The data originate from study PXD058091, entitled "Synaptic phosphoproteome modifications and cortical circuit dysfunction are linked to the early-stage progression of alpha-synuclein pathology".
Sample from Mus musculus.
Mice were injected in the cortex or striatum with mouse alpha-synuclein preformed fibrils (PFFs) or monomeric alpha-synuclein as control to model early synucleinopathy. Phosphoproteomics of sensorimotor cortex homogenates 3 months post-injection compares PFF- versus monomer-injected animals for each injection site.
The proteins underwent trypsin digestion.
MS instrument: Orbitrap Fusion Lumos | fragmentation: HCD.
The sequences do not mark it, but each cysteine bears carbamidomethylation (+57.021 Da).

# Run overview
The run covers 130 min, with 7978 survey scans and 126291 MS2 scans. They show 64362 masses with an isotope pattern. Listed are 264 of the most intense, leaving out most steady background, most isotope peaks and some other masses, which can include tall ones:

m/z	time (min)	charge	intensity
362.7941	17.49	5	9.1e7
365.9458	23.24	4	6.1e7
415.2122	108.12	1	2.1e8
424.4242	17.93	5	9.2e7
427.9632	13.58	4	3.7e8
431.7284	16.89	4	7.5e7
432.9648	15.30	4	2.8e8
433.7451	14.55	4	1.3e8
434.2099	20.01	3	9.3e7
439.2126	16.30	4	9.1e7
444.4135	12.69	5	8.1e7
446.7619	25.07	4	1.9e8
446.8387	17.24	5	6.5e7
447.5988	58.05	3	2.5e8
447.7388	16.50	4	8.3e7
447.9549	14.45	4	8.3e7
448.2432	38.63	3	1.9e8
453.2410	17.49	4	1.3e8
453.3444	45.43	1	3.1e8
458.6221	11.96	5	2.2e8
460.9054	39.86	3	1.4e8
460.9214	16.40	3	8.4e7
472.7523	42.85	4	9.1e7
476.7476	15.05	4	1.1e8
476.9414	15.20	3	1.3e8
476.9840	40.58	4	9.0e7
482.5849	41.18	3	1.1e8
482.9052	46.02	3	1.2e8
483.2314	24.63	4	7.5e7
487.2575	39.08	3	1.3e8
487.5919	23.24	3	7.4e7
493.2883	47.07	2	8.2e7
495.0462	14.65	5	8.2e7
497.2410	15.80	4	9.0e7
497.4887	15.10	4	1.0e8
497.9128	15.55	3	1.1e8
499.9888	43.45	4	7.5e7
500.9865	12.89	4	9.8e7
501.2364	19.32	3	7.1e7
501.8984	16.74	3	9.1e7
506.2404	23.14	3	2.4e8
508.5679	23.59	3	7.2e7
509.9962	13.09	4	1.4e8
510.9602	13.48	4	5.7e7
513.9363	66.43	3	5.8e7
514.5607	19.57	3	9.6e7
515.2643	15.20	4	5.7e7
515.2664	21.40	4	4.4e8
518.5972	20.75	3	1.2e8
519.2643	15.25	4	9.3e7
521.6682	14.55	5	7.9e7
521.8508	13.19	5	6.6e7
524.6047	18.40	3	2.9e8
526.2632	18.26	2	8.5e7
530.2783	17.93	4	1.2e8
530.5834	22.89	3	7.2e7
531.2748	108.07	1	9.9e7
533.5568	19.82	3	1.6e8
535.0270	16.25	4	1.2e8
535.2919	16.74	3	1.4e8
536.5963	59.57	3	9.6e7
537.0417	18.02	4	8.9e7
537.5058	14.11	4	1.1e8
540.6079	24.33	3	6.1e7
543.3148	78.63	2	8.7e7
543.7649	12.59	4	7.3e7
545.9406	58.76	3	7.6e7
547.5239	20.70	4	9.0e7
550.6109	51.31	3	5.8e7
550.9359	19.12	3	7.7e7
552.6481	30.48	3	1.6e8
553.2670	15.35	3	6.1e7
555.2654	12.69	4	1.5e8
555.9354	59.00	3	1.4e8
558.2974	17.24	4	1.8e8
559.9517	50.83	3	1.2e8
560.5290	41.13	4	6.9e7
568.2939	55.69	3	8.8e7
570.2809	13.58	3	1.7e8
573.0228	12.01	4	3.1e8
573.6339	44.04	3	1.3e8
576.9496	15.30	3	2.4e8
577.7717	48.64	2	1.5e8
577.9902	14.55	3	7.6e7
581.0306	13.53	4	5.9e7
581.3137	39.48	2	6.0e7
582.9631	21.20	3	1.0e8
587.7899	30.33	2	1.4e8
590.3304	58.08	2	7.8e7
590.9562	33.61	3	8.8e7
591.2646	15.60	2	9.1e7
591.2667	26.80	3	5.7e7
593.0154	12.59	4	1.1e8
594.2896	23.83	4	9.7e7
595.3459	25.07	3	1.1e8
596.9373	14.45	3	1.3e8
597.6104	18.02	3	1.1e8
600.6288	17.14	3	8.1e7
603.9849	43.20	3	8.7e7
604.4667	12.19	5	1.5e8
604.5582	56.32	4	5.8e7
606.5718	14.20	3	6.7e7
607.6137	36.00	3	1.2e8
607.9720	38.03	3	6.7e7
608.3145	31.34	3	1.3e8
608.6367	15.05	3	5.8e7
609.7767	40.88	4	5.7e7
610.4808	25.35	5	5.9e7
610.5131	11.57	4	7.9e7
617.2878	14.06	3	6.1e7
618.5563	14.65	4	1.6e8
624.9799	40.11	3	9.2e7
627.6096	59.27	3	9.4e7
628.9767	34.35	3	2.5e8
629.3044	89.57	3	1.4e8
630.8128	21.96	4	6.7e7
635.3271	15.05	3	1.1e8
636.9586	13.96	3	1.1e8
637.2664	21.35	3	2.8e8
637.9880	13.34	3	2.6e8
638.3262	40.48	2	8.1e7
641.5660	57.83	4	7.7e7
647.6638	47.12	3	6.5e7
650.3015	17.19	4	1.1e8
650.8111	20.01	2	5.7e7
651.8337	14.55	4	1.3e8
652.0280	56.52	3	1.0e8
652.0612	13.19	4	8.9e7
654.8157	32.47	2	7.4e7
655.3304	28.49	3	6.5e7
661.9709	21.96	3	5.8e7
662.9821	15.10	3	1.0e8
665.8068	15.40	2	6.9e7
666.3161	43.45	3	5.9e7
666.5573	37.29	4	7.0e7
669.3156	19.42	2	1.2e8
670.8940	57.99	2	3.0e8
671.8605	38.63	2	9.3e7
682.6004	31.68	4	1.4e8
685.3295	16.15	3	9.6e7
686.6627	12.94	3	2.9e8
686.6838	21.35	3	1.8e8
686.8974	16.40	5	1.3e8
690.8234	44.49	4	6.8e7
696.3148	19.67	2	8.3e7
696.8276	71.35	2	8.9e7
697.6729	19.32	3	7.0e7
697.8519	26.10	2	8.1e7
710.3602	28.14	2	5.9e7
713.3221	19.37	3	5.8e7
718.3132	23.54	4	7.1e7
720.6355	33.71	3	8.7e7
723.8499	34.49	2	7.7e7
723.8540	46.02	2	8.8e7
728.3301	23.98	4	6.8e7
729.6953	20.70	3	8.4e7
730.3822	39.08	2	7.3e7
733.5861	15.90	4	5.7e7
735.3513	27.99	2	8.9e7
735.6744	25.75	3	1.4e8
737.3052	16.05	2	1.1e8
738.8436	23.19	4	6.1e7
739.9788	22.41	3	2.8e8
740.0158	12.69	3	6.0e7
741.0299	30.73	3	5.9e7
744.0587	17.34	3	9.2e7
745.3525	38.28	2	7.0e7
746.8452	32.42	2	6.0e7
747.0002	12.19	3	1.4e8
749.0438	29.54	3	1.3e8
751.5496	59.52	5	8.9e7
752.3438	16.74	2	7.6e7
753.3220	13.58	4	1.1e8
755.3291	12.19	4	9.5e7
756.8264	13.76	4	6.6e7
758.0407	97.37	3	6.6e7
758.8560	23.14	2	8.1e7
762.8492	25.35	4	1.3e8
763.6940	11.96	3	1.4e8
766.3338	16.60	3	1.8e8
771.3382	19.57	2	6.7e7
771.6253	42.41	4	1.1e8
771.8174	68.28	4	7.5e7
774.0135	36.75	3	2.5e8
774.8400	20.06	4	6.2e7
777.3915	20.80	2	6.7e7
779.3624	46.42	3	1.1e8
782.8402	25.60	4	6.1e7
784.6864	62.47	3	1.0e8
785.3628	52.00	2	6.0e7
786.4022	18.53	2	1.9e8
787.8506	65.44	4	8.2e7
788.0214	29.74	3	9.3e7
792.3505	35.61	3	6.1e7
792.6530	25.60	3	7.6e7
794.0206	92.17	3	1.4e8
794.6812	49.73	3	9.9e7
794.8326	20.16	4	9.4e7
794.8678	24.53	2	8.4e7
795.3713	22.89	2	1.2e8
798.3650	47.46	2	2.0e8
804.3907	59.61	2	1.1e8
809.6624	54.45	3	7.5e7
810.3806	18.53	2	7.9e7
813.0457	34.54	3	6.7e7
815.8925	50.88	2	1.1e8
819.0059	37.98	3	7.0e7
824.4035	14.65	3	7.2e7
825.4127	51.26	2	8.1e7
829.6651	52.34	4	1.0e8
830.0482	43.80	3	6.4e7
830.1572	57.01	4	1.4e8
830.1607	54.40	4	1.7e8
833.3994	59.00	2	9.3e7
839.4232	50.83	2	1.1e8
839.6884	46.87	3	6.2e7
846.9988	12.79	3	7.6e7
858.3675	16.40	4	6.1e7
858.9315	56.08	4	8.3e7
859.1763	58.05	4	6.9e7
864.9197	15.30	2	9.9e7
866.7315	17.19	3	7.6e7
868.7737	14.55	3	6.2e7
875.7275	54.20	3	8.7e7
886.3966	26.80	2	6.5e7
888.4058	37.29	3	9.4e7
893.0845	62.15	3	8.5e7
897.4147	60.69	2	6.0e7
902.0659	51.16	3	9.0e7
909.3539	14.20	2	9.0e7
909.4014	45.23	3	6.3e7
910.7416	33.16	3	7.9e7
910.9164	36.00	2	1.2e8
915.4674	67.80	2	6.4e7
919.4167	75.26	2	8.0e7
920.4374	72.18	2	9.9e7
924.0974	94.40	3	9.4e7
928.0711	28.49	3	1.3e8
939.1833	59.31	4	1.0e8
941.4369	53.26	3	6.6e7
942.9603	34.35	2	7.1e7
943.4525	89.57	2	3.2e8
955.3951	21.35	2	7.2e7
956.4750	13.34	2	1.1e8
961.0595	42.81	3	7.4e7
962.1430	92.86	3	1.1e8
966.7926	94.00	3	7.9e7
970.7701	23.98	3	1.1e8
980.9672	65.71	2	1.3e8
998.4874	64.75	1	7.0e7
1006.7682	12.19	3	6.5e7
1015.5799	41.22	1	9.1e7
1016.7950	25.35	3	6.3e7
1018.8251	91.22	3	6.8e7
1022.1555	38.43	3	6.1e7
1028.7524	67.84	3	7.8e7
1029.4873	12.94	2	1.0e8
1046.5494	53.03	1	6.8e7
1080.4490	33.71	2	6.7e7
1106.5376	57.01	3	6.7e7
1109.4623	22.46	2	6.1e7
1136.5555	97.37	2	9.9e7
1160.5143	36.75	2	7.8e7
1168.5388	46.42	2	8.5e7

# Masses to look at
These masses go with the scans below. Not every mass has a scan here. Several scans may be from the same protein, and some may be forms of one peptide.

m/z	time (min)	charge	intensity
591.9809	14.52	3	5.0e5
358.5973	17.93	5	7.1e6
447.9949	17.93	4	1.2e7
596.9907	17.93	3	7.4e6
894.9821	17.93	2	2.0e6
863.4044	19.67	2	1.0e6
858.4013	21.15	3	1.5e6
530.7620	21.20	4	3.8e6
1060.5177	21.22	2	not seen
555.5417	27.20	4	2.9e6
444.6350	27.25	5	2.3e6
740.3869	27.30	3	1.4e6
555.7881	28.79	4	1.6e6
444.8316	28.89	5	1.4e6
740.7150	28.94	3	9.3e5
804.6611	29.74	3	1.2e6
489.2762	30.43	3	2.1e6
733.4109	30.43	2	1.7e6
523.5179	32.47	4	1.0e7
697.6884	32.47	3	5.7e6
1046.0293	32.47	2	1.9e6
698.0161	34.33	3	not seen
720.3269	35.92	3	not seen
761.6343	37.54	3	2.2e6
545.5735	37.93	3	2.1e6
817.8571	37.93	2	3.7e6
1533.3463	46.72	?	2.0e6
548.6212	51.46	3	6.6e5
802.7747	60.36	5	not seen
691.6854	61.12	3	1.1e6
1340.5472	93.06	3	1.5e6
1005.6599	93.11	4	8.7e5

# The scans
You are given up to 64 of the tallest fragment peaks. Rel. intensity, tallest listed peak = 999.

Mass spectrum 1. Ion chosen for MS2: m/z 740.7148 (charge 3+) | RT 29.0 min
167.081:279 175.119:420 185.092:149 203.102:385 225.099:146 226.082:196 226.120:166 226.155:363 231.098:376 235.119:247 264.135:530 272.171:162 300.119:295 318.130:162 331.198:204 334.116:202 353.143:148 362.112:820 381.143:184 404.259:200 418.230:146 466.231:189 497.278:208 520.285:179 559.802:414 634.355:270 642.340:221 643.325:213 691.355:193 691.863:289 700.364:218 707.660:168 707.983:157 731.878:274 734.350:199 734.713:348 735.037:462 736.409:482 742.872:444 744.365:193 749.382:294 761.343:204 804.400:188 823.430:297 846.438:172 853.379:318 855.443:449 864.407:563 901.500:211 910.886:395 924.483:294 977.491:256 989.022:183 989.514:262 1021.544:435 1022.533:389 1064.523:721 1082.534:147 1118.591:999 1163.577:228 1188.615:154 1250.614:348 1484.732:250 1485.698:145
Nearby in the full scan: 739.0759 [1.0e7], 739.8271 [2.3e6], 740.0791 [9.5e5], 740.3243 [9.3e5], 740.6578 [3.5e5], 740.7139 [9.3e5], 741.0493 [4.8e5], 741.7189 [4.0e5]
Annotated peaks: y3 +TRK = 404.259, y5 +TE = 634.355, y6 +D = 749.382, y7 +N[Deamidated] = 864.407, y8 +L = 977.491, y9 +S = 1064.523, y10 +V = 1163.577, y11 +S = 1250.614, y13 +PH = 1484.732, y13(2+) = 742.872, y15(2+) +PK = 855.443, y18(2+) +GPL = 989.022, b7 = 736.409, y13-NH3(2+) = 734.350, y15-H2O(2+) = 846.438, b2-H2O = 226.082, b4-NH3 = 381.143, parent-H2O(3+) = 734.713, parent-NH3(3+) = 735.037
Hits:
* QDGPLPKPHSVSLN[Deamidated]DTETRK, 0.99
From: Vesicle-associated membrane protein-associated protein A (Vapa, Q9WV55)

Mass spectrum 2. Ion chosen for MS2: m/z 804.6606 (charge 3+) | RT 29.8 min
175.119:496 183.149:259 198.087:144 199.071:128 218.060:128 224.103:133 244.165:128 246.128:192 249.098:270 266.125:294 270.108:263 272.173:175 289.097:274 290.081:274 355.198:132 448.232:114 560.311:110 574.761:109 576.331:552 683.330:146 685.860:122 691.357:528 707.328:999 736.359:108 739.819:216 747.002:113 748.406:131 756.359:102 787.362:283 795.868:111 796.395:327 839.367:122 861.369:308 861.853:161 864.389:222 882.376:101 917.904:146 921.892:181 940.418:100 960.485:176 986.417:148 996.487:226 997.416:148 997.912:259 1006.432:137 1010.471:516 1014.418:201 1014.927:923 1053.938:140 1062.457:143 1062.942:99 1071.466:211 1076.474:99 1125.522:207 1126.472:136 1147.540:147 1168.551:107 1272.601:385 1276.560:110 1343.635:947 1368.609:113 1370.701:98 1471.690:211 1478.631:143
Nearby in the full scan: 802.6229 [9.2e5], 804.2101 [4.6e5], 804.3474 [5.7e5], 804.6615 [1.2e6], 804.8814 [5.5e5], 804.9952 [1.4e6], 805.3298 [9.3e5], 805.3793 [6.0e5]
Annotated peaks: y4 = 576.331, y5 +N[Deamidated] = 691.357, y8 +GFD = 1010.471, y9 +H = 1147.540, y10 +E = 1276.560, y12 +SD = 1478.631, y12(2+) = 739.819, y14(2+) +NE = 861.369, y15(2+) +L = 917.904, y16(2+) +C = 997.912, y17(2+) +E = 1062.457, b3 +AGC = 289.097, y17-NH3(2+) = 1053.938
Hits:
* AGCECLNESDEHGFDN[Deamidated]CLRK, 0.99
From: Thioredoxin-like protein 1 (Txnl1, Q8CDN6)

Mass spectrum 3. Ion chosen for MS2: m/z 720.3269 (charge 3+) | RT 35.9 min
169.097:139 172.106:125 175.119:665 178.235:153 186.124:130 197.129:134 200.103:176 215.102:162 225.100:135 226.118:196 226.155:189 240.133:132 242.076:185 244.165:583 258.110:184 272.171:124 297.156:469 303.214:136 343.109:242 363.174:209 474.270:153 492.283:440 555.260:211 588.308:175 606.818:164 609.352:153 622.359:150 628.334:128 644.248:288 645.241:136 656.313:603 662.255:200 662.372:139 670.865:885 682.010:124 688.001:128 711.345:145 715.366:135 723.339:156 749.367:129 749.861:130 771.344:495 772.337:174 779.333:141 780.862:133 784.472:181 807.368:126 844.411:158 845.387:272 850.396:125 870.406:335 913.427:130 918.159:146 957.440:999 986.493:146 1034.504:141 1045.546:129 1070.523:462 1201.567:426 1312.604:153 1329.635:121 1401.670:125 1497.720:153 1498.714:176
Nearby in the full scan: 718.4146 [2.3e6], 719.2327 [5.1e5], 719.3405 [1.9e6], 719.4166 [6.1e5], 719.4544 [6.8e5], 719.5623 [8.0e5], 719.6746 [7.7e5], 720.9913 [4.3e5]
Annotated peaks: y1 +R = 175.119, y5 = 555.260, y6 +T = 656.313, y7 +D = 771.344, y8 +V = 870.406, y9 +S = 957.440, y10 +L = 1070.523, y11 +M = 1201.567, y12 +Q = 1329.635, y14 +PA = 1497.720, y14(2+) = 749.367, b2 +QA = 200.103, b6 = 662.255, y12-NH3 = 1312.604, b3-NH3 = 343.109, b6-H2O = 644.248, b6-NH3 = 645.241, a2 = 172.106, internal PA = 169.097, internal VD = 215.102, internal QP = 226.118, internal QPA = 297.156, y14+i = 1498.714
Hits:
* QACSSQPAQMLSVDTGHADR, 0.99
From: Tau-tubulin kinase 1 (Ttbk1, Q6PCN3)

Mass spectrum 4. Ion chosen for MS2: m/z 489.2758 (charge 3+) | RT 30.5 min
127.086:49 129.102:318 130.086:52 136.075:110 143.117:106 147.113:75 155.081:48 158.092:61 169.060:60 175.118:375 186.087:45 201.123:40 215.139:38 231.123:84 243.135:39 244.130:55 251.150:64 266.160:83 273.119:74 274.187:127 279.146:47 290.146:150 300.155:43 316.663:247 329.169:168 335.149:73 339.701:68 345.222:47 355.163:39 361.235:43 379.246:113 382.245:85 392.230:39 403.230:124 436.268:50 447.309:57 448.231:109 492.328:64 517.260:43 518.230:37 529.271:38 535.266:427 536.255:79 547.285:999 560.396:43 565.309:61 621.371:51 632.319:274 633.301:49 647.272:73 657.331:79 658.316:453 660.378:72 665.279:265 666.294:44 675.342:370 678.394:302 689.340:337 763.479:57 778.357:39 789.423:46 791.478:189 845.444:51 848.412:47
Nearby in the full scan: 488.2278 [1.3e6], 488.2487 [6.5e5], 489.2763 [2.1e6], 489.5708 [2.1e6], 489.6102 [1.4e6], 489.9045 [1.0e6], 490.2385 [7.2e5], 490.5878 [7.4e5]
Annotated peaks: y1 +R = 175.118, y2 +D = 290.146, y3 +L = 403.230, y5 +GS = 547.285, y6 +Q = 675.342, y8 +GL = 845.444, b2 +KH = 266.160, b3 +I = 379.246, b4 +I = 492.328, b5 +E = 621.371, b6 +G = 678.394, b6(2+) = 339.701, b7 +L = 791.478, y1-NH3 = 158.092, y2-NH3 = 273.119, y5-H2O = 529.271, y6-H2O = 657.331, y6-NH3 = 658.316, y6-H2O(2+) = 329.169, b3-H2O = 361.235, b6-H2O = 660.378, a7 = 763.479, internal QG = 186.087, internal SL = 201.123, internal IE-CO = 215.139, internal IE = 243.135, internal HI = 251.150, internal IEG = 300.155
Hits:
* KHIIEGLQGSLDR, 0.99
From: Potassium voltage-gated channel, shaker-related subfamily, beta member 3 (Kcnab3, Q8VD73)
Further peaks fit a co-eluting peptide: KDYEEIGPSICR (3+, m/z 489.57): b2 = 244.130, y2 = 335.149, y3 = 448.231, y4 = 535.266, y5 = 632.319, b5 = 665.279, y6 = 689.340, b6 = 778.357

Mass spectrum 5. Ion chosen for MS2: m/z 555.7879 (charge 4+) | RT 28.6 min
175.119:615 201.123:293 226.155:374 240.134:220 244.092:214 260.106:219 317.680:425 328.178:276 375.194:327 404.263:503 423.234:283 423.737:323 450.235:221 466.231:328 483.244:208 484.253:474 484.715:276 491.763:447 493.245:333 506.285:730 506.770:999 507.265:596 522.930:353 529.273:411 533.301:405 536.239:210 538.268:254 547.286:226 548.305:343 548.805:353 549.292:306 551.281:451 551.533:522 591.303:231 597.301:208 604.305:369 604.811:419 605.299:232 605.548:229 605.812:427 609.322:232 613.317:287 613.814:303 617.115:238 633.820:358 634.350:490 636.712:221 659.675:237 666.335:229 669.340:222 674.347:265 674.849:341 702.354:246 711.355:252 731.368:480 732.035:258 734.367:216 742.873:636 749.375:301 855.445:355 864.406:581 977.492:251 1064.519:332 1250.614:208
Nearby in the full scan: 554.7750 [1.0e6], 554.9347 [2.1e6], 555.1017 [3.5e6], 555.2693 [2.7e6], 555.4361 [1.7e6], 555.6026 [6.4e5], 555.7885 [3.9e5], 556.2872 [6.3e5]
Same neutral mass as scan 1, at another charge and at about the same time. Shared peaks include that scan's y5, y6, y7, y8, y9, y11, y13(2+) and y15(2+).
Annotated peaks: y3 +TRK = 404.263, y4 +E = 533.301, y5 +T = 634.350, y5(2+) = 317.680, y6 +D = 749.375, y6(2+) = 375.194, y7 +N[Deamidated] = 864.406, y8 +L = 977.492, y9 +S = 1064.519, y11 +SV = 1250.614, y13(2+) +PH = 742.873, y15(2+) +PK = 855.445, y18(3+) +GPL = 659.675, b2 +QD = 244.092, b10(2+) = 529.273, y6-H2O = 731.368, y13-NH3(2+) = 734.367, b5-H2O = 493.245, b12-H2O(2+) = 613.317, b12-NH3(2+) = 613.814, parent-H2O(4+) = 551.281, parent-NH3(4+) = 551.533
Hits:
* QDGPLPKPHSVSLN[Deamidated]DTETRK, 0.99
From: Vesicle-associated membrane protein-associated protein A (Vapa, Q9WV55)

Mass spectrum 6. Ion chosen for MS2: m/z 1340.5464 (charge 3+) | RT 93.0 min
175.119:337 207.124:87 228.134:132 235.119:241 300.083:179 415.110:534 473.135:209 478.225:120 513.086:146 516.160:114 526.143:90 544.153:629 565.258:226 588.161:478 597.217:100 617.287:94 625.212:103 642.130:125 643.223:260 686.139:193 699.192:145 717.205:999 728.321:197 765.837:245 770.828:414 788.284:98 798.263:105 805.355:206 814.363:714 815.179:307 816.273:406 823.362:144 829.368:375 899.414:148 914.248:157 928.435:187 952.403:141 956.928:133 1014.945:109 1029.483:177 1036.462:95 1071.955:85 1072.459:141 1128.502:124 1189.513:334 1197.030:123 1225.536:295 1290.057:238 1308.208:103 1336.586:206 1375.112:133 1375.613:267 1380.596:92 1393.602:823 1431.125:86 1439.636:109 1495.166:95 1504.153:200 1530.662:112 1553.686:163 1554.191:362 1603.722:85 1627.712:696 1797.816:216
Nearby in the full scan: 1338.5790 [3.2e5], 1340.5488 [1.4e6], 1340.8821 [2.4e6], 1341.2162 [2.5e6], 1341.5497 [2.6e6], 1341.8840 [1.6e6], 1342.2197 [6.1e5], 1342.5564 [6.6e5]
Annotated peaks: y1 +R = 175.119, y4 +STD = 478.225, y5 +S = 565.258, y6 +Y = 728.321, y7 +T = 829.368, y8 +V = 928.435, y9 +T = 1029.483, y10 +C = 1189.513, y11 +F = 1336.586, y12 +G = 1393.602, y13 +H = 1530.662, y13(2+) = 765.837, y14 +P = 1627.712, y14(2+) = 814.363, y16 +GL = 1797.816, y16(2+) = 899.414, y17(2+) +D = 956.928, y19(2+) +DD = 1071.955, y20(2+) +L = 1128.502, y21(2+) +H = 1197.030, y22(2+) +G = 1225.536, y23(2+) +E = 1290.057, y25(2+) +AV = 1375.112, y26(2+) +E = 1439.636, y27(2+) +E = 1504.153, y28(2+) +V = 1553.686, b5 = 686.139, b6 +E = 815.179, b7 +V = 914.248, y14-H2O(2+) = 805.355, y26-NH3(2+) = 1431.125, b4-H3PO4 = 473.135, b5-H3PO4 = 588.161, b6-H3PO4 = 717.205, b7-H3PO4 = 816.273, internal PH-CO = 207.124, internal PH = 235.119, internal DS[Phospho]DD = 513.086, y19(2+)+i = 1072.459, y25(2+)+i = 1375.613, y28(2+)+i = 1554.191
Hits:
* [Acetyl]-MDS[Phospho]DDEVVEEAVEGHLDDDGLPHGFCTVTYSSTDR, 0.99
From: Histone-lysine N-methyltransferase SETD7 (Setd7, Q8VHL1)

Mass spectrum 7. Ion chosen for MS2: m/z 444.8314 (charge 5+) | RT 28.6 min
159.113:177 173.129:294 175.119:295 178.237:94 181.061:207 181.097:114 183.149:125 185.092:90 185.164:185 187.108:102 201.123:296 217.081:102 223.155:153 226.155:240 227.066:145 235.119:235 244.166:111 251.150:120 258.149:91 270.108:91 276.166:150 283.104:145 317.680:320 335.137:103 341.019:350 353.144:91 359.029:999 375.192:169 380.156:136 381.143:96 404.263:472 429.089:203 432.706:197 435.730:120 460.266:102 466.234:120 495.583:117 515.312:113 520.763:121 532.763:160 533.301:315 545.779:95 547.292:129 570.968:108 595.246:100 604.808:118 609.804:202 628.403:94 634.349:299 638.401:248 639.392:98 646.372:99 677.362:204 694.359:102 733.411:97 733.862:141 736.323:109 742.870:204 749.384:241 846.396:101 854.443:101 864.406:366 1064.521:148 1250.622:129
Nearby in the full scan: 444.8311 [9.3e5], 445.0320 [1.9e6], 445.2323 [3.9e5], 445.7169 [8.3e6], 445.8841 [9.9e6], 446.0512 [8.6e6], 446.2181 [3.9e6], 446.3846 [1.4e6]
Same neutral mass as scan 5, in a different charge state and at about the same time. Shared peaks include scan 5's y5, y5(2+), y6, y6(2+), y7, y9, y11 and y13(2+).
Annotated peaks: y3 +TRK = 404.263, y4 +E = 533.301, y5 +T = 634.349, y5(2+) = 317.680, y6 +D = 749.384, y6(2+) = 375.192, y7 +N[Deamidated] = 864.406, y7(2+) = 432.706, y9 +SL = 1064.521, y9(2+) = 532.763, y11 +SV = 1250.622, y13(2+) +PH = 742.870, y13(3+) = 495.583, y4-H2O(2+) = 258.149, y7-H2O = 846.396, y13-H2O(2+) = 733.862, b2-NH3 = 227.066, b3-H2O = 283.104, b4-H2O = 380.156, b4-NH3 = 381.143, b10-NH3(2+) = 520.763, internal DGP = 270.108, internal PKPH = 460.266
Hits:
* QDGPLPKPHSVSLN[Deamidated]DTETRK, 0.90
From: Vesicle-associated membrane protein-associated protein A (Vapa, Q9WV55)

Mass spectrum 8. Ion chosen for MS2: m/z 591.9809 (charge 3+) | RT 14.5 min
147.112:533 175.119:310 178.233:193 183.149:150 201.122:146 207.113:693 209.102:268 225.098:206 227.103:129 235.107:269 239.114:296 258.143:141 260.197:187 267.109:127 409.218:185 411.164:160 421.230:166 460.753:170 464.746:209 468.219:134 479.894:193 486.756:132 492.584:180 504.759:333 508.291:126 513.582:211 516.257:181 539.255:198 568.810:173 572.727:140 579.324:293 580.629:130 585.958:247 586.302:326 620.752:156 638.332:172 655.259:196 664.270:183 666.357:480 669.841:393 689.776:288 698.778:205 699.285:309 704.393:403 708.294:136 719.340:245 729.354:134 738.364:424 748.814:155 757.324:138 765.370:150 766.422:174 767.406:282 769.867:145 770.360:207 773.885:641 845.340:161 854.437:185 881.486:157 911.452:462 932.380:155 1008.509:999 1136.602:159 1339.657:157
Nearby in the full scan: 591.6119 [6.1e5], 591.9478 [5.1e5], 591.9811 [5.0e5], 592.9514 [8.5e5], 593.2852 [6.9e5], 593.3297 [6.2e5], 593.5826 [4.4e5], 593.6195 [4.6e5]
Annotated peaks: y1 +R = 175.119, y3 +SF = 409.218, y4 +V = 508.291, y5 +A = 579.324, y6 +S = 666.357, y7 +T = 767.406, y8 +S = 854.437, y9 +G = 911.452, y10 +P = 1008.509, y10(2+) = 504.759, y11 +K = 1136.602, y11(2+) = 568.810, y13(2+) +SD = 669.841, y14(2+) +H = 738.364, y15(2+) +A = 773.885, y15(3+) = 516.257, b6 = 638.332, b7 +K = 766.422, b9(2+) +PG = 460.753, y14-H2O(2+) = 729.354, y15-NH3(2+) = 765.370, parent-NH3(3+) = 586.302, internal SF-CO = 207.113, internal AH = 209.102, internal HS = 225.098, internal SF = 235.107, internal SAV = 258.143, internal AHSD = 411.164, internal HSDK = 468.219
Hits:
* KVAHSDKPGSTSAVSFR, 0.99
From: Vesicle-associated membrane protein-associated protein A (Vapa, Q9WV55)

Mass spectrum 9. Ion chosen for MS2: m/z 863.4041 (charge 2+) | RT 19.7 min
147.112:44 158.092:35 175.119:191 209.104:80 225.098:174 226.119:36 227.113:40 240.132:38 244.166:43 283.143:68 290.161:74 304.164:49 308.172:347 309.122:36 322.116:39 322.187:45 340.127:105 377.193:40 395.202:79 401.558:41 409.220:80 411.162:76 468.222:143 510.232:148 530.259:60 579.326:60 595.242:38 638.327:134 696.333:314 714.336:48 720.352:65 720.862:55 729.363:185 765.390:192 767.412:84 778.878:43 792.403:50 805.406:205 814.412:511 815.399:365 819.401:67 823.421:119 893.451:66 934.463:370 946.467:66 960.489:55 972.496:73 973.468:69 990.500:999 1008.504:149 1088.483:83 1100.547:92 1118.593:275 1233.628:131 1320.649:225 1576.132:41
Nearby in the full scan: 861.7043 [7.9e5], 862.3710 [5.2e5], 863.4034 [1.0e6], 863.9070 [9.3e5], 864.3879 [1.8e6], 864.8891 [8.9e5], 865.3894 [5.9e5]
Compared with scan 8, this peptide measures about 48.13 Da lighter. Shared peaks include scan 8's y1, y3, y5 and y7. Shifted by that mass: scan 8's y11 to 1088.483 (y10 here).
Annotated peaks: y1 +R = 175.119, y2 +F = 322.187, y3 +S = 409.220, y5 +AV = 579.326, y7 +TS = 767.412, y10 +PGS[Phospho] = 1088.483, b3 +VAH = 308.172, b4 +S = 395.202, b5 +D = 510.232, b6 +K = 638.327, b8 +PG = 792.403, y1-NH3 = 158.092, y9-H3PO4 = 893.451, y10-H3PO4 = 990.500, y11-H3PO4 = 1118.593, y12-H3PO4 = 1233.628, y13-H3PO4 = 1320.649, y14-H3PO4(2+) = 729.363, b3-H2O = 290.161, b4-H2O = 377.193, parent-H3PO4(2+) = 814.412, internal AH = 209.104, internal HS = 225.098, internal HSD-H2O = 322.116, internal HSD = 340.127, internal AHSD = 411.162, internal HSDK = 468.222
Hits:
* VAHSDKPGS[Phospho]TSAVSFR, 0.85
* VAHSDKPGSTS[Phospho]AVSFR, 0.10
From: Vesicle-associated membrane protein-associated protein A (Vapa, Q9WV55)

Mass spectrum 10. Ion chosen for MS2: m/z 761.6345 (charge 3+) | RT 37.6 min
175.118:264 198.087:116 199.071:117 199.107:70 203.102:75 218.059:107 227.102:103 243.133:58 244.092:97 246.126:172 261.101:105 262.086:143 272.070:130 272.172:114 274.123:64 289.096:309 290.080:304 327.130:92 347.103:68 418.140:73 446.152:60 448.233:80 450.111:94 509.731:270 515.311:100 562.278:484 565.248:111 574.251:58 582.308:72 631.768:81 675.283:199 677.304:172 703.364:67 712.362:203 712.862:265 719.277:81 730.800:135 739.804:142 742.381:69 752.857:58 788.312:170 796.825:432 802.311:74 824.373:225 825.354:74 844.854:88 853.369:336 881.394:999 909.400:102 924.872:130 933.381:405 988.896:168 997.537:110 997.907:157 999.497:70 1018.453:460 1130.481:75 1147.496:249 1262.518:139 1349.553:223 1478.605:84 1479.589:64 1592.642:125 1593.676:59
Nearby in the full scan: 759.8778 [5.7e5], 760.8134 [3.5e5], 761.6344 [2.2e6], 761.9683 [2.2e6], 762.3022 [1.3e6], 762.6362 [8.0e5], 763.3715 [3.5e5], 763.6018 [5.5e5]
Compared with scan 2, the neutral mass is about 129.08 Da lighter. Shared peaks include scan 2's b3. Moved by the same mass: that scan's y5 to 562.278 (y4 here), y8 to 881.394 (y7 here), y9 to 1018.453 (y8 here), y10 to 1147.496 (y9 here), y12 to 1349.553 (y11 here).
Annotated peaks: y1 +R = 175.118, y3 +CL = 448.233, y4 +N = 562.278, y5 +D = 677.304, y6 +F = 824.373, y7 +G = 881.394, y8 +H = 1018.453, y8(2+) = 509.731, y9 +E = 1147.496, y9(2+) = 574.251, y10 +D = 1262.518, y10(2+) = 631.768, y11 +S = 1349.553, y11(2+) = 675.283, y12 +E = 1478.605, y12(2+) = 739.804, y13 +N = 1592.642, y13(2+) = 796.825, y14(2+) +L = 853.369, y15(2+) +C = 933.381, y16(2+) +E = 997.907, b3 +AGC = 289.096, b4 +E = 418.140, y9-NH3 = 1130.481, y9-H2O(2+) = 565.248, y12-H2O(2+) = 730.800, y13-NH3(2+) = 788.312, y14-NH3(2+) = 844.854, y15-NH3(2+) = 924.872, y16-H2O(2+) = 988.896, a3 = 261.101, internal GC = 218.059, internal NE = 244.092, internal CL-CO = 246.126, internal CE-CO = 262.086, internal CE-H2O = 272.070, internal CL = 274.123, internal CE = 290.080, internal GCE = 347.103, internal NESD = 446.152, internal CEC = 450.111
Hits:
* AGCECLNESDEHGFDNCLR, 0.99
From: Thioredoxin-like protein 1 (Txnl1, Q8CDN6)

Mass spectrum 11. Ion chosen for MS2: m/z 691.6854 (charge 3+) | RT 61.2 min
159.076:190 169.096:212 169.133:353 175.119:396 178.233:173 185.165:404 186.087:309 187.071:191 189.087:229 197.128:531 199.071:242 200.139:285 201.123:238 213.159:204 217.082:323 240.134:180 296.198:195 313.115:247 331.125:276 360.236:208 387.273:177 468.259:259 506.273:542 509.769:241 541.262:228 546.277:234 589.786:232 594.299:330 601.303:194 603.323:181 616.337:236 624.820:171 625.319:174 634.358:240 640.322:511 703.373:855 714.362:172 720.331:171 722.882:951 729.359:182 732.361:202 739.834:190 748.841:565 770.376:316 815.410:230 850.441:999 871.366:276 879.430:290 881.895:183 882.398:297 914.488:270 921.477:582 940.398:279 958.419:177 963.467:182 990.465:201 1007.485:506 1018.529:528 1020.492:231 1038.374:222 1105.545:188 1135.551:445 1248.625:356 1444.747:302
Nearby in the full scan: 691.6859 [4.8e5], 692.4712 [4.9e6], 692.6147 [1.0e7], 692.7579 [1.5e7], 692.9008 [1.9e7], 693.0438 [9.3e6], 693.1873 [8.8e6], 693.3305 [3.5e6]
Annotated peaks: y3 +GRK = 360.236, y5 +QD = 603.323, y6 +E = 732.361, y7 +F = 879.430, y8 +Q = 1007.485, y9 +Q = 1135.551, y10 +I = 1248.625, y10(2+) = 624.820, y12 +PV = 1444.747, y12(2+) = 722.882, y14(2+) +GQ = 815.410, b2 +DT = 217.082, b3 +N = 331.125, y6-H2O = 714.362, y8-NH3 = 990.465, b2-H2O = 199.071, b3-H2O = 313.115, b9-NH3 = 921.477, a2 = 189.087, y10(2+)+i = 625.319
Hits:
* DTNLGQPVIQQFEQDGRK, 0.99
From: Tissue factor (F3, P20352)

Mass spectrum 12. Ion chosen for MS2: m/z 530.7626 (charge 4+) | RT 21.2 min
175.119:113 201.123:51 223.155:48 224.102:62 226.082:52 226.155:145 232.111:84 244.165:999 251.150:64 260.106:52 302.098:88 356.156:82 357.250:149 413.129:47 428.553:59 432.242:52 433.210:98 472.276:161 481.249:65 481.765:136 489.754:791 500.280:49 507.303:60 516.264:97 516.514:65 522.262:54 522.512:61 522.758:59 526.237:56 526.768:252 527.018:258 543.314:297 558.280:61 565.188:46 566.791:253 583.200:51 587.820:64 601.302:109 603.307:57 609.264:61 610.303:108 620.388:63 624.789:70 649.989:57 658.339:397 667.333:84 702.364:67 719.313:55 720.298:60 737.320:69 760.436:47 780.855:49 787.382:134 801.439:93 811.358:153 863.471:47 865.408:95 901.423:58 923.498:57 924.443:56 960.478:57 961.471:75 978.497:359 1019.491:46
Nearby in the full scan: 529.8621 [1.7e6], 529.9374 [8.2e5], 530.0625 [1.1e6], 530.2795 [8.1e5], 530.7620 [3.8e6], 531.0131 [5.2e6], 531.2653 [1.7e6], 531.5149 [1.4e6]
Annotated peaks: y2 +PK = 244.165, y3 +I = 357.250, y4 +D = 472.276, y5 +A = 543.314, y6 +D = 658.339, y7 +E = 787.382, y8 +N = 901.423, b4 = 507.303, b5 +L = 620.388, b7 +EN = 863.471, b7(2+) = 432.242, b8 +D = 978.497, b8(2+) = 489.754, b10(2+) +PG = 566.791, b11(2+) +S = 610.303, b12(2+) +N = 667.333, y2-H2O = 226.155, b8-H2O = 960.478, b8-NH3 = 961.471, b10-NH3(2+) = 558.280, b11-H2O(2+) = 601.302, b14-NH3(2+) = 780.855, internal HL-CO = 223.155, internal HL = 251.150, internal DAD = 302.098, internal PGSN = 356.156
Hits:
* IKQHLENDPGSNEDADIPK, 0.99
From: Thioredoxin-like protein 1 (Txnl1, Q8CDN6)

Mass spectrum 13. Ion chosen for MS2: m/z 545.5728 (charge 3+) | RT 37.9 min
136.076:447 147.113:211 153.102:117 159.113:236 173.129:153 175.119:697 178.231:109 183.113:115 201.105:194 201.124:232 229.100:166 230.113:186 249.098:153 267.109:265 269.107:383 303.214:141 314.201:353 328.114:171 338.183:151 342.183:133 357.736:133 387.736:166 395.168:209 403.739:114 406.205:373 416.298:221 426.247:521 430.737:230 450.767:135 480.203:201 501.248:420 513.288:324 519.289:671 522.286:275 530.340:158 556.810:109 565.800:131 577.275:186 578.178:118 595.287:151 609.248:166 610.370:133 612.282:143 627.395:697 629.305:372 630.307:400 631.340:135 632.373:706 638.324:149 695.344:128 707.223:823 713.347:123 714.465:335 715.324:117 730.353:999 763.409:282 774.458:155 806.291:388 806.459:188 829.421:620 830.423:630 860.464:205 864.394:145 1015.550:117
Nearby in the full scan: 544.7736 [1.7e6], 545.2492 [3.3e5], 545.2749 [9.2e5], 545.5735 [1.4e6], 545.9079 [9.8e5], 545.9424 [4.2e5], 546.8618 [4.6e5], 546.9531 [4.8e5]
Annotated peaks: y1 +R = 175.119, y2 +Y = 338.183, y3 +Y = 501.248, y4 +Q = 629.305, y5 +T = 730.353, y6 +V = 829.421, b2 +HM = 269.107, b4 +T[Phospho]Q = 578.178, b5 +E = 707.223, b6 +V = 806.291, y4-NH3 = 612.282, y6-H2O(2+) = 406.205, b4-H3PO4 = 480.203, b5-H3PO4 = 609.248, imm(Y) = 136.076, y6+i = 830.423
Hits:
* HMT[Phospho]QEVVTQYYR, 0.99
From: Serine/threonine-protein kinase NLK (Nlk, O54949)

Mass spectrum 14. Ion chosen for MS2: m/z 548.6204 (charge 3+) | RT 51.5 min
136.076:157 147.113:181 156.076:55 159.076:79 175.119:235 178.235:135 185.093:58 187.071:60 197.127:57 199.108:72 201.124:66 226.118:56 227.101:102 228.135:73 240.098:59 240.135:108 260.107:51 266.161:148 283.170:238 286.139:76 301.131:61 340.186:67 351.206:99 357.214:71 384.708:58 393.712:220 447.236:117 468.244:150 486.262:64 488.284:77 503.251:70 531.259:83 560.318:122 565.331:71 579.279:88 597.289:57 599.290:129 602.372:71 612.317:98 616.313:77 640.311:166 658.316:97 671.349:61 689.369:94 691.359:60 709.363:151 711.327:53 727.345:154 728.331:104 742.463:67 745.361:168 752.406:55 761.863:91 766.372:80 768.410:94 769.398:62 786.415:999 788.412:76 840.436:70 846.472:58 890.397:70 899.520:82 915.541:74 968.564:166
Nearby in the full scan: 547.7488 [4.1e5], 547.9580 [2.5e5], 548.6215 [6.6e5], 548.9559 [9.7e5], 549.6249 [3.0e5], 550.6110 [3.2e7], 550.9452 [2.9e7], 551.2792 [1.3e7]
Annotated peaks: y1 +K = 147.113, y3 +YH = 447.236, y4 +L = 560.318, y5 +E = 689.369, y6 +P = 786.415, y6(2+) = 393.712, b3 +EKV = 357.214, b4 +E = 486.262, b6 +MQ = 745.361, y2-H2O = 266.161, y5-H2O = 671.349, y6-H2O = 768.410, y6-NH3 = 769.398, y6-H2O(2+) = 384.708, b2-H2O = 240.135, b3-NH3 = 340.186, b4-H2O = 468.244, b5-H2O = 599.290, b6-H2O = 727.345, b6-NH3 = 728.331, b7-H2O = 840.436, internal PE-CO = 199.108, internal PE = 227.101, internal MQ = 260.107, internal YH = 301.131, internal PELY = 503.251, internal PELYH = 640.311, imm(Y) = 136.076
Hits:
* EKVEMQLPELYHK, 0.99
From: Potassium voltage-gated channel, shaker-related subfamily, beta member 3 (Kcnab3, Q8VD73)

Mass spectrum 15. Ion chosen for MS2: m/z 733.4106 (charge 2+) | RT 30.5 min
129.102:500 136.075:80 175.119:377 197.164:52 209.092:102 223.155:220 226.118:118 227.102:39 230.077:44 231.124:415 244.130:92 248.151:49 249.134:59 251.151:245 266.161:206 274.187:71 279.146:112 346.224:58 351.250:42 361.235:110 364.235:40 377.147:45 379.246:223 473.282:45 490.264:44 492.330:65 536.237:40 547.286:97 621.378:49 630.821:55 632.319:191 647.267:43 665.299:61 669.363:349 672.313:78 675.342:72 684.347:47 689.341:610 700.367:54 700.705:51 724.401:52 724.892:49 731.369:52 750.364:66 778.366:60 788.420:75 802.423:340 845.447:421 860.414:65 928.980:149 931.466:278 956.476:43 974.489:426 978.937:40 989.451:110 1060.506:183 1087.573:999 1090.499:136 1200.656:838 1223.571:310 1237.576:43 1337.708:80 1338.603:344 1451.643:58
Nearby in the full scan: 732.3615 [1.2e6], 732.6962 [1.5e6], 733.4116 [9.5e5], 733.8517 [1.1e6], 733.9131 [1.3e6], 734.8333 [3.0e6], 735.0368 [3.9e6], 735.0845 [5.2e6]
The same neutral mass as scan 4, in a different charge state and at about the same time. The peaks in common include that scan's b2, b3, b4, b5, y1, y5, y6 and y8.
Annotated peaks: y1 +R = 175.119, y4 +SLD = 490.264, y5 +G = 547.286, y6 +Q = 675.342, y7 +L = 788.420, y8 +G = 845.447, y9 +E = 974.489, y10 +I = 1087.573, y11 +I = 1200.656, y12 +H = 1337.708, y12(2+) = 669.363, b2 +KH = 266.161, b3 +I = 379.246, b4 +I = 492.330, b5 +E = 621.378, y9-H2O = 956.476, b2-H2O = 248.151, b2-NH3 = 249.134, b3-H2O = 361.235, a3 = 351.250, parent-H2O(2+) = 724.401, parent-NH3(2+) = 724.892, internal HI-CO = 223.155, internal HI = 251.151, internal HII = 364.235
Hits:
* KHIIEGLQGSLDR, 0.99
From: Potassium voltage-gated channel, shaker-related subfamily, beta member 3 (Kcnab3, Q8VD73)
Further peaks fit a co-eluting peptide: KDYEEIGPSICR (2+, m/z 733.85): b2 = 244.130, b4 = 536.237, y5 = 632.319, y6 = 689.341, b6 = 778.366, y7 = 802.423, y8 = 931.466, y9 = 1060.506, y10 = 1223.571, y11 = 1338.603

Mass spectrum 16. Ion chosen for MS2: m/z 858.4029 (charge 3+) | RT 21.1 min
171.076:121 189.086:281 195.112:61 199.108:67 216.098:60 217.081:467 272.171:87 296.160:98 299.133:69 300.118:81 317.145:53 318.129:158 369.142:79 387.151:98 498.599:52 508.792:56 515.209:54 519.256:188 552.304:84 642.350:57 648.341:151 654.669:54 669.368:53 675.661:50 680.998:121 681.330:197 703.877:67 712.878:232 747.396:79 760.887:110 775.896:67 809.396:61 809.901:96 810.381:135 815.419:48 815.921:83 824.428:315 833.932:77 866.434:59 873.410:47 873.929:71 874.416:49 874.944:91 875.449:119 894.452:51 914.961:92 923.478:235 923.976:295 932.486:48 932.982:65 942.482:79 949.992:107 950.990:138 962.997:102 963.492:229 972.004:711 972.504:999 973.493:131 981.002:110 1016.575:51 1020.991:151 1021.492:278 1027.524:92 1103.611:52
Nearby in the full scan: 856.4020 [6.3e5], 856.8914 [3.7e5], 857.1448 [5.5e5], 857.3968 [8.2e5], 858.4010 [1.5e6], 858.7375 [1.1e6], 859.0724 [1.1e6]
Annotated peaks: y2 +PR = 272.171, y6 = 669.368, y9 +PLH = 1016.575, y9(2+) = 508.792, y10 +S = 1103.611, y10(2+) = 552.304, y13(2+) +PSH = 712.878, y16(2+) +PGS[Phospho] = 873.410, y19(2+) +PPT = 1020.991, b2 +SE = 217.081, b3 +T = 318.129, y13-H2O(2+) = 703.877, y14-H3PO4(2+) = 747.396, y15-H3PO4(2+) = 775.896, y16-H3PO4(2+) = 824.428, y17-H3PO4(2+) = 874.944, y18-H3PO4(2+) = 923.478, y19-H3PO4(2+) = 972.004, b3-H2O = 300.118, b4-H2O = 387.151, b5-H2O = 515.209, a2 = 189.086, internal PP = 195.112, internal PT = 199.108, internal SQ = 216.098, internal PPT = 296.160, internal TSQ-H2O = 299.133, internal TSQ = 317.145, y17-H3PO4(2+)+i = 875.449, y18-H3PO4(2+)+i = 923.976, y19-H3PO4(2+)+i = 972.504, y19(2+)+i = 1021.492
Hits:
* SETSQPPTPGS[Phospho]PSHSPLHSGPRPR, 0.95
From: Tau-tubulin kinase 1 (Ttbk1, Q6PCN3)

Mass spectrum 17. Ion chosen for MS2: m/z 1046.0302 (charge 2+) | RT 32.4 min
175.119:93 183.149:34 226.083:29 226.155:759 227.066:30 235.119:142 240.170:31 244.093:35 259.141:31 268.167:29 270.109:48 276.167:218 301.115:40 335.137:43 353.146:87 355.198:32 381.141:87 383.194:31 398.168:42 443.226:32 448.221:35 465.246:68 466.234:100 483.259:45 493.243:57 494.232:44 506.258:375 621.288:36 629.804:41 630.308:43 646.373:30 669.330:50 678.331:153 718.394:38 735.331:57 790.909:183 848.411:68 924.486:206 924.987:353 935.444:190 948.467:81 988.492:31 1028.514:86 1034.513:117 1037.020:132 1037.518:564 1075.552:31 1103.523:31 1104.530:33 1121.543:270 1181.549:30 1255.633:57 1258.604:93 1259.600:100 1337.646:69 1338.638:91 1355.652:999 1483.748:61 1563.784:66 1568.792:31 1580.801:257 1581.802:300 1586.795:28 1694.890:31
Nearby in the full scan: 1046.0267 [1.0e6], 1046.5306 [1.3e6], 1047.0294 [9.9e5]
Relative to scan 7, the neutral mass is about 129.07 Da lighter. Shifted by that mass, divided by the ion's charge: scan 7's y7 to 735.331 (y6 here), y9 to 935.444 (y8 here), y11 to 1121.543 (y10 here), y13(2+) to 678.331 (y12(2+) here).
Annotated peaks: y1 +R = 175.119, y2 +T = 276.167, y4 +TE = 506.258, y5 +D = 621.288, y6 +N = 735.331, y7 +L = 848.411, y8 +S = 935.444, y9 +V = 1034.513, y10 +S = 1121.543, y11 +H = 1258.604, y11(2+) = 629.804, y12 +P = 1355.652, y12(2+) = 678.331, y13 +K = 1483.748, y14 +P = 1580.801, y14(2+) = 790.909, y17(2+) +GPL = 924.486, b2 +QD = 244.093, b3 +G = 301.115, b4 +P = 398.168, y2-NH3 = 259.141, y12-H2O = 1337.646, y12-NH3 = 1338.638, y12-H2O(2+) = 669.330, y14-NH3 = 1563.784, b2-H2O = 226.083, b2-NH3 = 227.066, b4-NH3 = 381.141, b5-H2O = 493.243, b7-H2O = 718.394, parent-H2O(2+) = 1037.020, parent-NH3(2+) = 1037.518, internal PK = 226.155, internal PH = 235.119, internal GPL = 268.167, internal DGP = 270.109, internal DGPL = 383.194, y11(2+)+i = 630.308, y17(2+)+i = 924.987, y11+i = 1259.600, y14+i = 1581.802
Hits:
* QDGPLPKPHSVSLNDTETR, 0.99
From: Vesicle-associated membrane protein-associated protein A (Vapa, Q9WV55)

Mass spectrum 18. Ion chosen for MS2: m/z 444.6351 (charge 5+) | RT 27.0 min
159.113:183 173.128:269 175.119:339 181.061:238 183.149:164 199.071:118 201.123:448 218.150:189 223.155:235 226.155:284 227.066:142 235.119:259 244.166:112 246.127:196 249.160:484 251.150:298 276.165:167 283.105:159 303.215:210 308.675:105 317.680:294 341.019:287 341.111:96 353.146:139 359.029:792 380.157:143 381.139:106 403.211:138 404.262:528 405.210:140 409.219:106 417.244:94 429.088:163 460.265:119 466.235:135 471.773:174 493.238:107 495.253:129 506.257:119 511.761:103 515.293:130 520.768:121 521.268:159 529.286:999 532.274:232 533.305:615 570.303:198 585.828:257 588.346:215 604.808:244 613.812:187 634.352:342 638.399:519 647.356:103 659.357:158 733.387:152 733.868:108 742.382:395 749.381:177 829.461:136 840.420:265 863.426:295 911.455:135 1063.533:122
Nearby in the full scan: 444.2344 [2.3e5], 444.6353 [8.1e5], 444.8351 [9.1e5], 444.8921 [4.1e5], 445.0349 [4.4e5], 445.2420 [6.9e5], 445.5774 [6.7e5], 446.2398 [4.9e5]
Relative to scan 7, this peptide measures about 0.98 Da lighter. Shared peaks include that scan's y3, y4, y5, y5(2+) and y6. Shifted by that mass, divided by the ion's charge: scan 7's y7 to 863.426, y9 to 1063.533, y9(2+) to 532.274, y13(2+) to 742.382, y13(3+) to 495.253.
Annotated peaks: y2 +RK = 303.215, y3 +T = 404.262, y4 +E = 533.305, y5 +T = 634.352, y5(2+) = 317.680, y6 +D = 749.381, y7 +N = 863.426, y9 +SL = 1063.533, y9(2+) = 532.274, y13(2+) = 742.382, y13(3+) = 495.253, y15(3+) +PK = 570.303, y18(3+) +GPL = 659.357, y4-H2O = 515.293, y5-H2O(2+) = 308.675, y13-NH3(2+) = 733.868, b2-NH3 = 227.066, b3-H2O = 283.105, b4-H2O = 380.157, b4-NH3 = 381.139, b5-H2O = 493.238, b12-NH3(2+) = 613.812, internal PKPH = 460.265
Hits:
* QDGPLPKPHSVSLNDTETRK, 0.99
From: Vesicle-associated membrane protein-associated protein A (Vapa, Q9WV55)

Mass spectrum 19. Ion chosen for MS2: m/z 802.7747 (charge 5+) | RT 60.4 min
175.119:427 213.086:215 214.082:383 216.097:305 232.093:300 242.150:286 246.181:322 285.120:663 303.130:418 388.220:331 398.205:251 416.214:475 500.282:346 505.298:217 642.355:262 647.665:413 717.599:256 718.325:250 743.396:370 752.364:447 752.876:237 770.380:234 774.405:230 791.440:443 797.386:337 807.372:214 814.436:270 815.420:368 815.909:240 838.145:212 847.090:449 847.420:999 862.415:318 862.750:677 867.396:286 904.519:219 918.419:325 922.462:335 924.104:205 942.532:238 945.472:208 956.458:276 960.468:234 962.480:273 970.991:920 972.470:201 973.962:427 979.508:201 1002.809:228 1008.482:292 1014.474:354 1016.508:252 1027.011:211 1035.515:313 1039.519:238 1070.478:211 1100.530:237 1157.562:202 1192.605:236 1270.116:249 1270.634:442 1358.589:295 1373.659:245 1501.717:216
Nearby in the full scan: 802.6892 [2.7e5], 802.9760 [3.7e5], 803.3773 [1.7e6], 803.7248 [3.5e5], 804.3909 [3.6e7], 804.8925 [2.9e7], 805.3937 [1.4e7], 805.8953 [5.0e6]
Annotated peaks: y5 = 505.298, y6 +H = 642.355, y7 +T = 743.396, y8 +A = 814.436, y13 = 1373.659, y14 +Q = 1501.717, y15(2+) +K = 815.420, y19(2+) = 1035.515, y21(2+) +DE = 1157.562, y23(2+) +PK = 1270.116, y23(3+) = 847.090, b3 +SGS = 232.093, b4 +A = 303.130, b5 +L = 416.214, y19-NH3(2+) = 1027.011, b3-H2O = 214.082, b4-H2O = 285.120, b5-H2O = 398.205, a5 = 388.220, internal GSA = 216.097, y23(3+)+i = 847.420
Hits:
* SGSALLQS[Phospho]QSSTEDPKDEPTELKQDSEDLATHSSALK, 0.40
* SGSALLQSQS[Phospho]STEDPKDEPTELKQDSEDLATHSSALK, 0.20
* SGSALLQSQSS[Phospho]TEDPKDEPTELKQDSEDLATHSSALK, 0.20
* SGSALLQSQSST[Phospho]EDPKDEPTELKQDSEDLATHSSALK, 0.10
From: E3 ubiquitin-protein ligase BRE1A (Rnf20, Q5DTM8)

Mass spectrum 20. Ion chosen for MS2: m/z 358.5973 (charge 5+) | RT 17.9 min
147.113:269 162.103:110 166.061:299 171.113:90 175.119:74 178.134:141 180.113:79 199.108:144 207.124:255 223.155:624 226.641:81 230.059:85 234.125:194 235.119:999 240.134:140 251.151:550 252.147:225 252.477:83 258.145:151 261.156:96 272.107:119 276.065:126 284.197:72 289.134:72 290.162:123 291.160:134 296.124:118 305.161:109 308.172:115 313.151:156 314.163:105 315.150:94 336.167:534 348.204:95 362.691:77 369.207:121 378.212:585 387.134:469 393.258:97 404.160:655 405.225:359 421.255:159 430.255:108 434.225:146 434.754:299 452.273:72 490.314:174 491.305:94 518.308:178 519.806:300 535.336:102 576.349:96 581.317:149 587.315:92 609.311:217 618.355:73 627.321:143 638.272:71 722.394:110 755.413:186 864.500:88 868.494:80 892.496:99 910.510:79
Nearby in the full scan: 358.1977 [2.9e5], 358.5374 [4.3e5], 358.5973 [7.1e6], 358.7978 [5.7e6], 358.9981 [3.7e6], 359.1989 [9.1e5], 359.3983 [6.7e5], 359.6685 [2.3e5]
Annotated peaks: y1 +K = 147.113, y4 +GTE = 434.225, y5 +R[Dimethyl] = 618.355, y6 +H = 755.413, y6(2+) = 378.212, y6(3+) = 252.477, y7 +L = 868.494, y7(2+) = 434.754, y9(2+) +GL = 519.806, y10(2+) +I = 576.349, y11(3+) +H = 430.255, b2 +KC = 289.134, b3 +D = 404.160, b5 +PH = 638.272, y2-H2O = 258.145, y6-H2O(2+) = 369.207, b2-NH3 = 272.107, b3-NH3 = 387.134, internal IGL = 284.197, internal HIG = 308.172, internal PHI = 348.204, internal PHIG = 405.225, internal HIGL = 421.255, internal PHIGL = 518.308
Hits:
* KCDPHIGLLHR[Dimethyl]GTEK, 0.90
From: NADH dehydrogenase [ubiquinone] iron-sulfur protein 2, mitochondrial (Ndufs2, Q91WD5)

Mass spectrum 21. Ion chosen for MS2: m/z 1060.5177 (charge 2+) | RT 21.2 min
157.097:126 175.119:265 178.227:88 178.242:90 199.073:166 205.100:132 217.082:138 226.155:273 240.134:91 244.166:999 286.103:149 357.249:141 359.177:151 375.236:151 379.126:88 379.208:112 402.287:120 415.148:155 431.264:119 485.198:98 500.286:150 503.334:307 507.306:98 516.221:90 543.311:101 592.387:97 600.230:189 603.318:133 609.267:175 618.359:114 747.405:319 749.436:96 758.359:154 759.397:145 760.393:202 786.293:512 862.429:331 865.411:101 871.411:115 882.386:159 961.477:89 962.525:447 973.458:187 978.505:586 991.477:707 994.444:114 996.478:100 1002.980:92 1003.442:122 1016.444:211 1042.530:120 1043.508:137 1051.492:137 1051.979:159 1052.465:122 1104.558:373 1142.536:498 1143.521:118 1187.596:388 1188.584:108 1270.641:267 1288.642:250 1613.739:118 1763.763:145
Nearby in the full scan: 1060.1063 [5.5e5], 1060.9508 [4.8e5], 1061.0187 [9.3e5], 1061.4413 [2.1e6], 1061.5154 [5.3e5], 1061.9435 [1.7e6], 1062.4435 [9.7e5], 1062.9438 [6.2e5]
The same neutral mass as scan 12, at another charge and at about the same time. Shared peaks include scan 12's b4, b8, y2, y3 and y5.
Annotated peaks: y2 +PK = 244.166, y3 +I = 357.249, y5 +AD = 543.311, y11 = 1142.536, y15 = 1613.739, b4 = 507.306, b6 +LE = 749.436, b8 +ND = 978.505, b16 = 1763.763, b16(2+) = 882.386, y2-H2O = 226.155, b8-NH3 = 961.477, parent-H2O(2+) = 1051.492, internal QHL = 379.208, internal PGSNE = 485.198, internal PGSNED = 600.230
Hits:
* IKQHLENDPGSNEDADIPK, 0.90
From: Thioredoxin-like protein 1 (Txnl1, Q8CDN6)

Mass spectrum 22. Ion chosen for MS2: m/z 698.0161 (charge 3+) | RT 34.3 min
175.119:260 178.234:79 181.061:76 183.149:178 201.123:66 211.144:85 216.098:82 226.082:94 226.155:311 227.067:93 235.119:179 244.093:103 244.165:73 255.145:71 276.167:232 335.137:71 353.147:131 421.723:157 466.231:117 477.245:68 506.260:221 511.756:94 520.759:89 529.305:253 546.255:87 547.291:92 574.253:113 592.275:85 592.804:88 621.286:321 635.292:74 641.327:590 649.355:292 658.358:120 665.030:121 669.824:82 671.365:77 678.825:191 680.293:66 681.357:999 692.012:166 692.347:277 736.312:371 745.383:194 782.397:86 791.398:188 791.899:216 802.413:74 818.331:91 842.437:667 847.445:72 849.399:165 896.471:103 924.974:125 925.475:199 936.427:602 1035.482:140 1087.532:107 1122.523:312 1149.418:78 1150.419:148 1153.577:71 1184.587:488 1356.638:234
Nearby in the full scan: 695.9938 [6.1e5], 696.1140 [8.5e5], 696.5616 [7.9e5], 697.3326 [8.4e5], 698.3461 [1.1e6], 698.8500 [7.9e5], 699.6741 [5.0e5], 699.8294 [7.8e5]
Against scan 17, the neutral mass is about 0.98 Da heavier. The peaks in common include that scan's b2, y1, y2, y4 and y5. Moved by the same mass: that scan's y6 to 736.312, y7 to 849.399, y8 to 936.427, y10 to 1122.523, y12 to 1356.638.
Annotated peaks: y1 +R = 175.119, y2 +T = 276.167, y4 +TE = 506.260, y5 +D = 621.286, y6 +N[Deamidated] = 736.312, y7 +L = 849.399, y8 +S = 936.427, y10 +SV = 1122.523, y12 +PH = 1356.638, y12(2+) = 678.825, y14(2+) +PK = 791.398, y16(2+) +PL = 896.471, y17(2+) +G = 924.974, b2 +QD = 244.093, y12-H2O(2+) = 669.824, y14-H2O(2+) = 782.397, b2-H2O = 226.082, b2-NH3 = 227.067, b9-NH3(2+) = 477.245, b10-NH3(2+) = 520.759, a2 = 216.098, parent-H2O(3+) = 692.012, parent-NH3(3+) = 692.347, y14(2+)+i = 791.899, y17(2+)+i = 925.475
Hits:
* QDGPLPKPHSVSLN[Deamidated]DTETR, 0.99
From: Vesicle-associated membrane protein-associated protein A (Vapa, Q9WV55)

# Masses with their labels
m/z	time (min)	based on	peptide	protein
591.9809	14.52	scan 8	KVAHSDKPGSTSAVSFR	Vapa
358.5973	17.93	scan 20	KCDPHIGLLHR[Dimethyl]GTEK	Ndufs2
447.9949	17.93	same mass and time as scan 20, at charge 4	KCDPHIGLLHR[Dimethyl]GTEK	Ndufs2
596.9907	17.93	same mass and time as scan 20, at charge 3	KCDPHIGLLHR[Dimethyl]GTEK	Ndufs2
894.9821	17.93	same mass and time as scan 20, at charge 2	KCDPHIGLLHR[Dimethyl]GTEK	Ndufs2
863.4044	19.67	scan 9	VAHSDKPGS[Phospho]TSAVSFR (site uncertain)	Vapa
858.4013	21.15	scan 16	SETSQPPTPGS[Phospho]PSHSPLHSGPRPR	Ttbk1
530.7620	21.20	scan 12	IKQHLENDPGSNEDADIPK	Txnl1
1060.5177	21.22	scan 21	IKQHLENDPGSNEDADIPK	Txnl1
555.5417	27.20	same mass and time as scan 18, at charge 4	QDGPLPKPHSVSLNDTETRK	Vapa
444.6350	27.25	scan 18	QDGPLPKPHSVSLNDTETRK	Vapa
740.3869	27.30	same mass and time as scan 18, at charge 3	QDGPLPKPHSVSLNDTETRK	Vapa
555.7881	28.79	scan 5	QDGPLPKPHSVSLN[Deamidated]DTETRK	Vapa
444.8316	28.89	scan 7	QDGPLPKPHSVSLN[Deamidated]DTETRK	Vapa
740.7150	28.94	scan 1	QDGPLPKPHSVSLN[Deamidated]DTETRK	Vapa
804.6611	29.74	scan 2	AGCECLNESDEHGFDN[Deamidated]CLRK	Txnl1
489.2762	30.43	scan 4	KHIIEGLQGSLDR	Kcnab3
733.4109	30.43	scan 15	KHIIEGLQGSLDR	Kcnab3
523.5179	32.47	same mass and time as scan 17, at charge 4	QDGPLPKPHSVSLNDTETR	Vapa
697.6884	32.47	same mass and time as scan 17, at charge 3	QDGPLPKPHSVSLNDTETR	Vapa
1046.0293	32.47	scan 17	QDGPLPKPHSVSLNDTETR	Vapa
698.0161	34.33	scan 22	QDGPLPKPHSVSLN[Deamidated]DTETR	Vapa
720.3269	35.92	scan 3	QACSSQPAQMLSVDTGHADR	Ttbk1
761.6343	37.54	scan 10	AGCECLNESDEHGFDNCLR	Txnl1
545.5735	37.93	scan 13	HMT[Phospho]QEVVTQYYR	Nlk
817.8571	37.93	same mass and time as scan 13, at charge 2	HMT[Phospho]QEVVTQYYR	Nlk
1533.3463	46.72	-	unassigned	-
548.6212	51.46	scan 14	EKVEMQLPELYHK	Kcnab3
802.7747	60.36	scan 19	SGSALLQS[Phospho]QSSTEDPKDEPTELKQDSEDLATHSSALK (site uncertain)	Rnf20
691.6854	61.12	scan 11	DTNLGQPVIQQFEQDGRK	F3
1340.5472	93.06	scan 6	[Acetyl]-MDS[Phospho]DDEVVEEAVEGHLDDDGLPHGFCTVTYSSTDR	Setd7
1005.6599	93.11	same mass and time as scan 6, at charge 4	[Acetyl]-MDS[Phospho]DDEVVEEAVEGHLDDDGLPHGFCTVTYSSTDR	Setd7

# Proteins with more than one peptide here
- Scans 1, 5, 7, 8, 9, 17, 18 and 22: 4 peptides of Vesicle-associated membrane protein-associated protein A (Vapa, Q9WV55). These scans cover residues 155-174 and 205-221 of its 249 residues.
- Scans 2, 10, 12 and 21: 3 peptides of Thioredoxin-like protein 1 (Txnl1, Q8CDN6). These scans cover residues 103-121 and 133-152 of its 289 residues.
- Scans 3 and 16: 2 peptides of Tau-tubulin kinase 1 (Ttbk1, Q6PCN3). These scans cover residues 488-507 and 628-651 of its 1308 residues.
- Scans 4, 14 and 15: 2 peptides of Potassium voltage-gated channel, shaker-related subfamily, beta member 3 (Kcnab3, Q8VD73). These scans cover residues 175-187 and 264-276 of its 404 residues.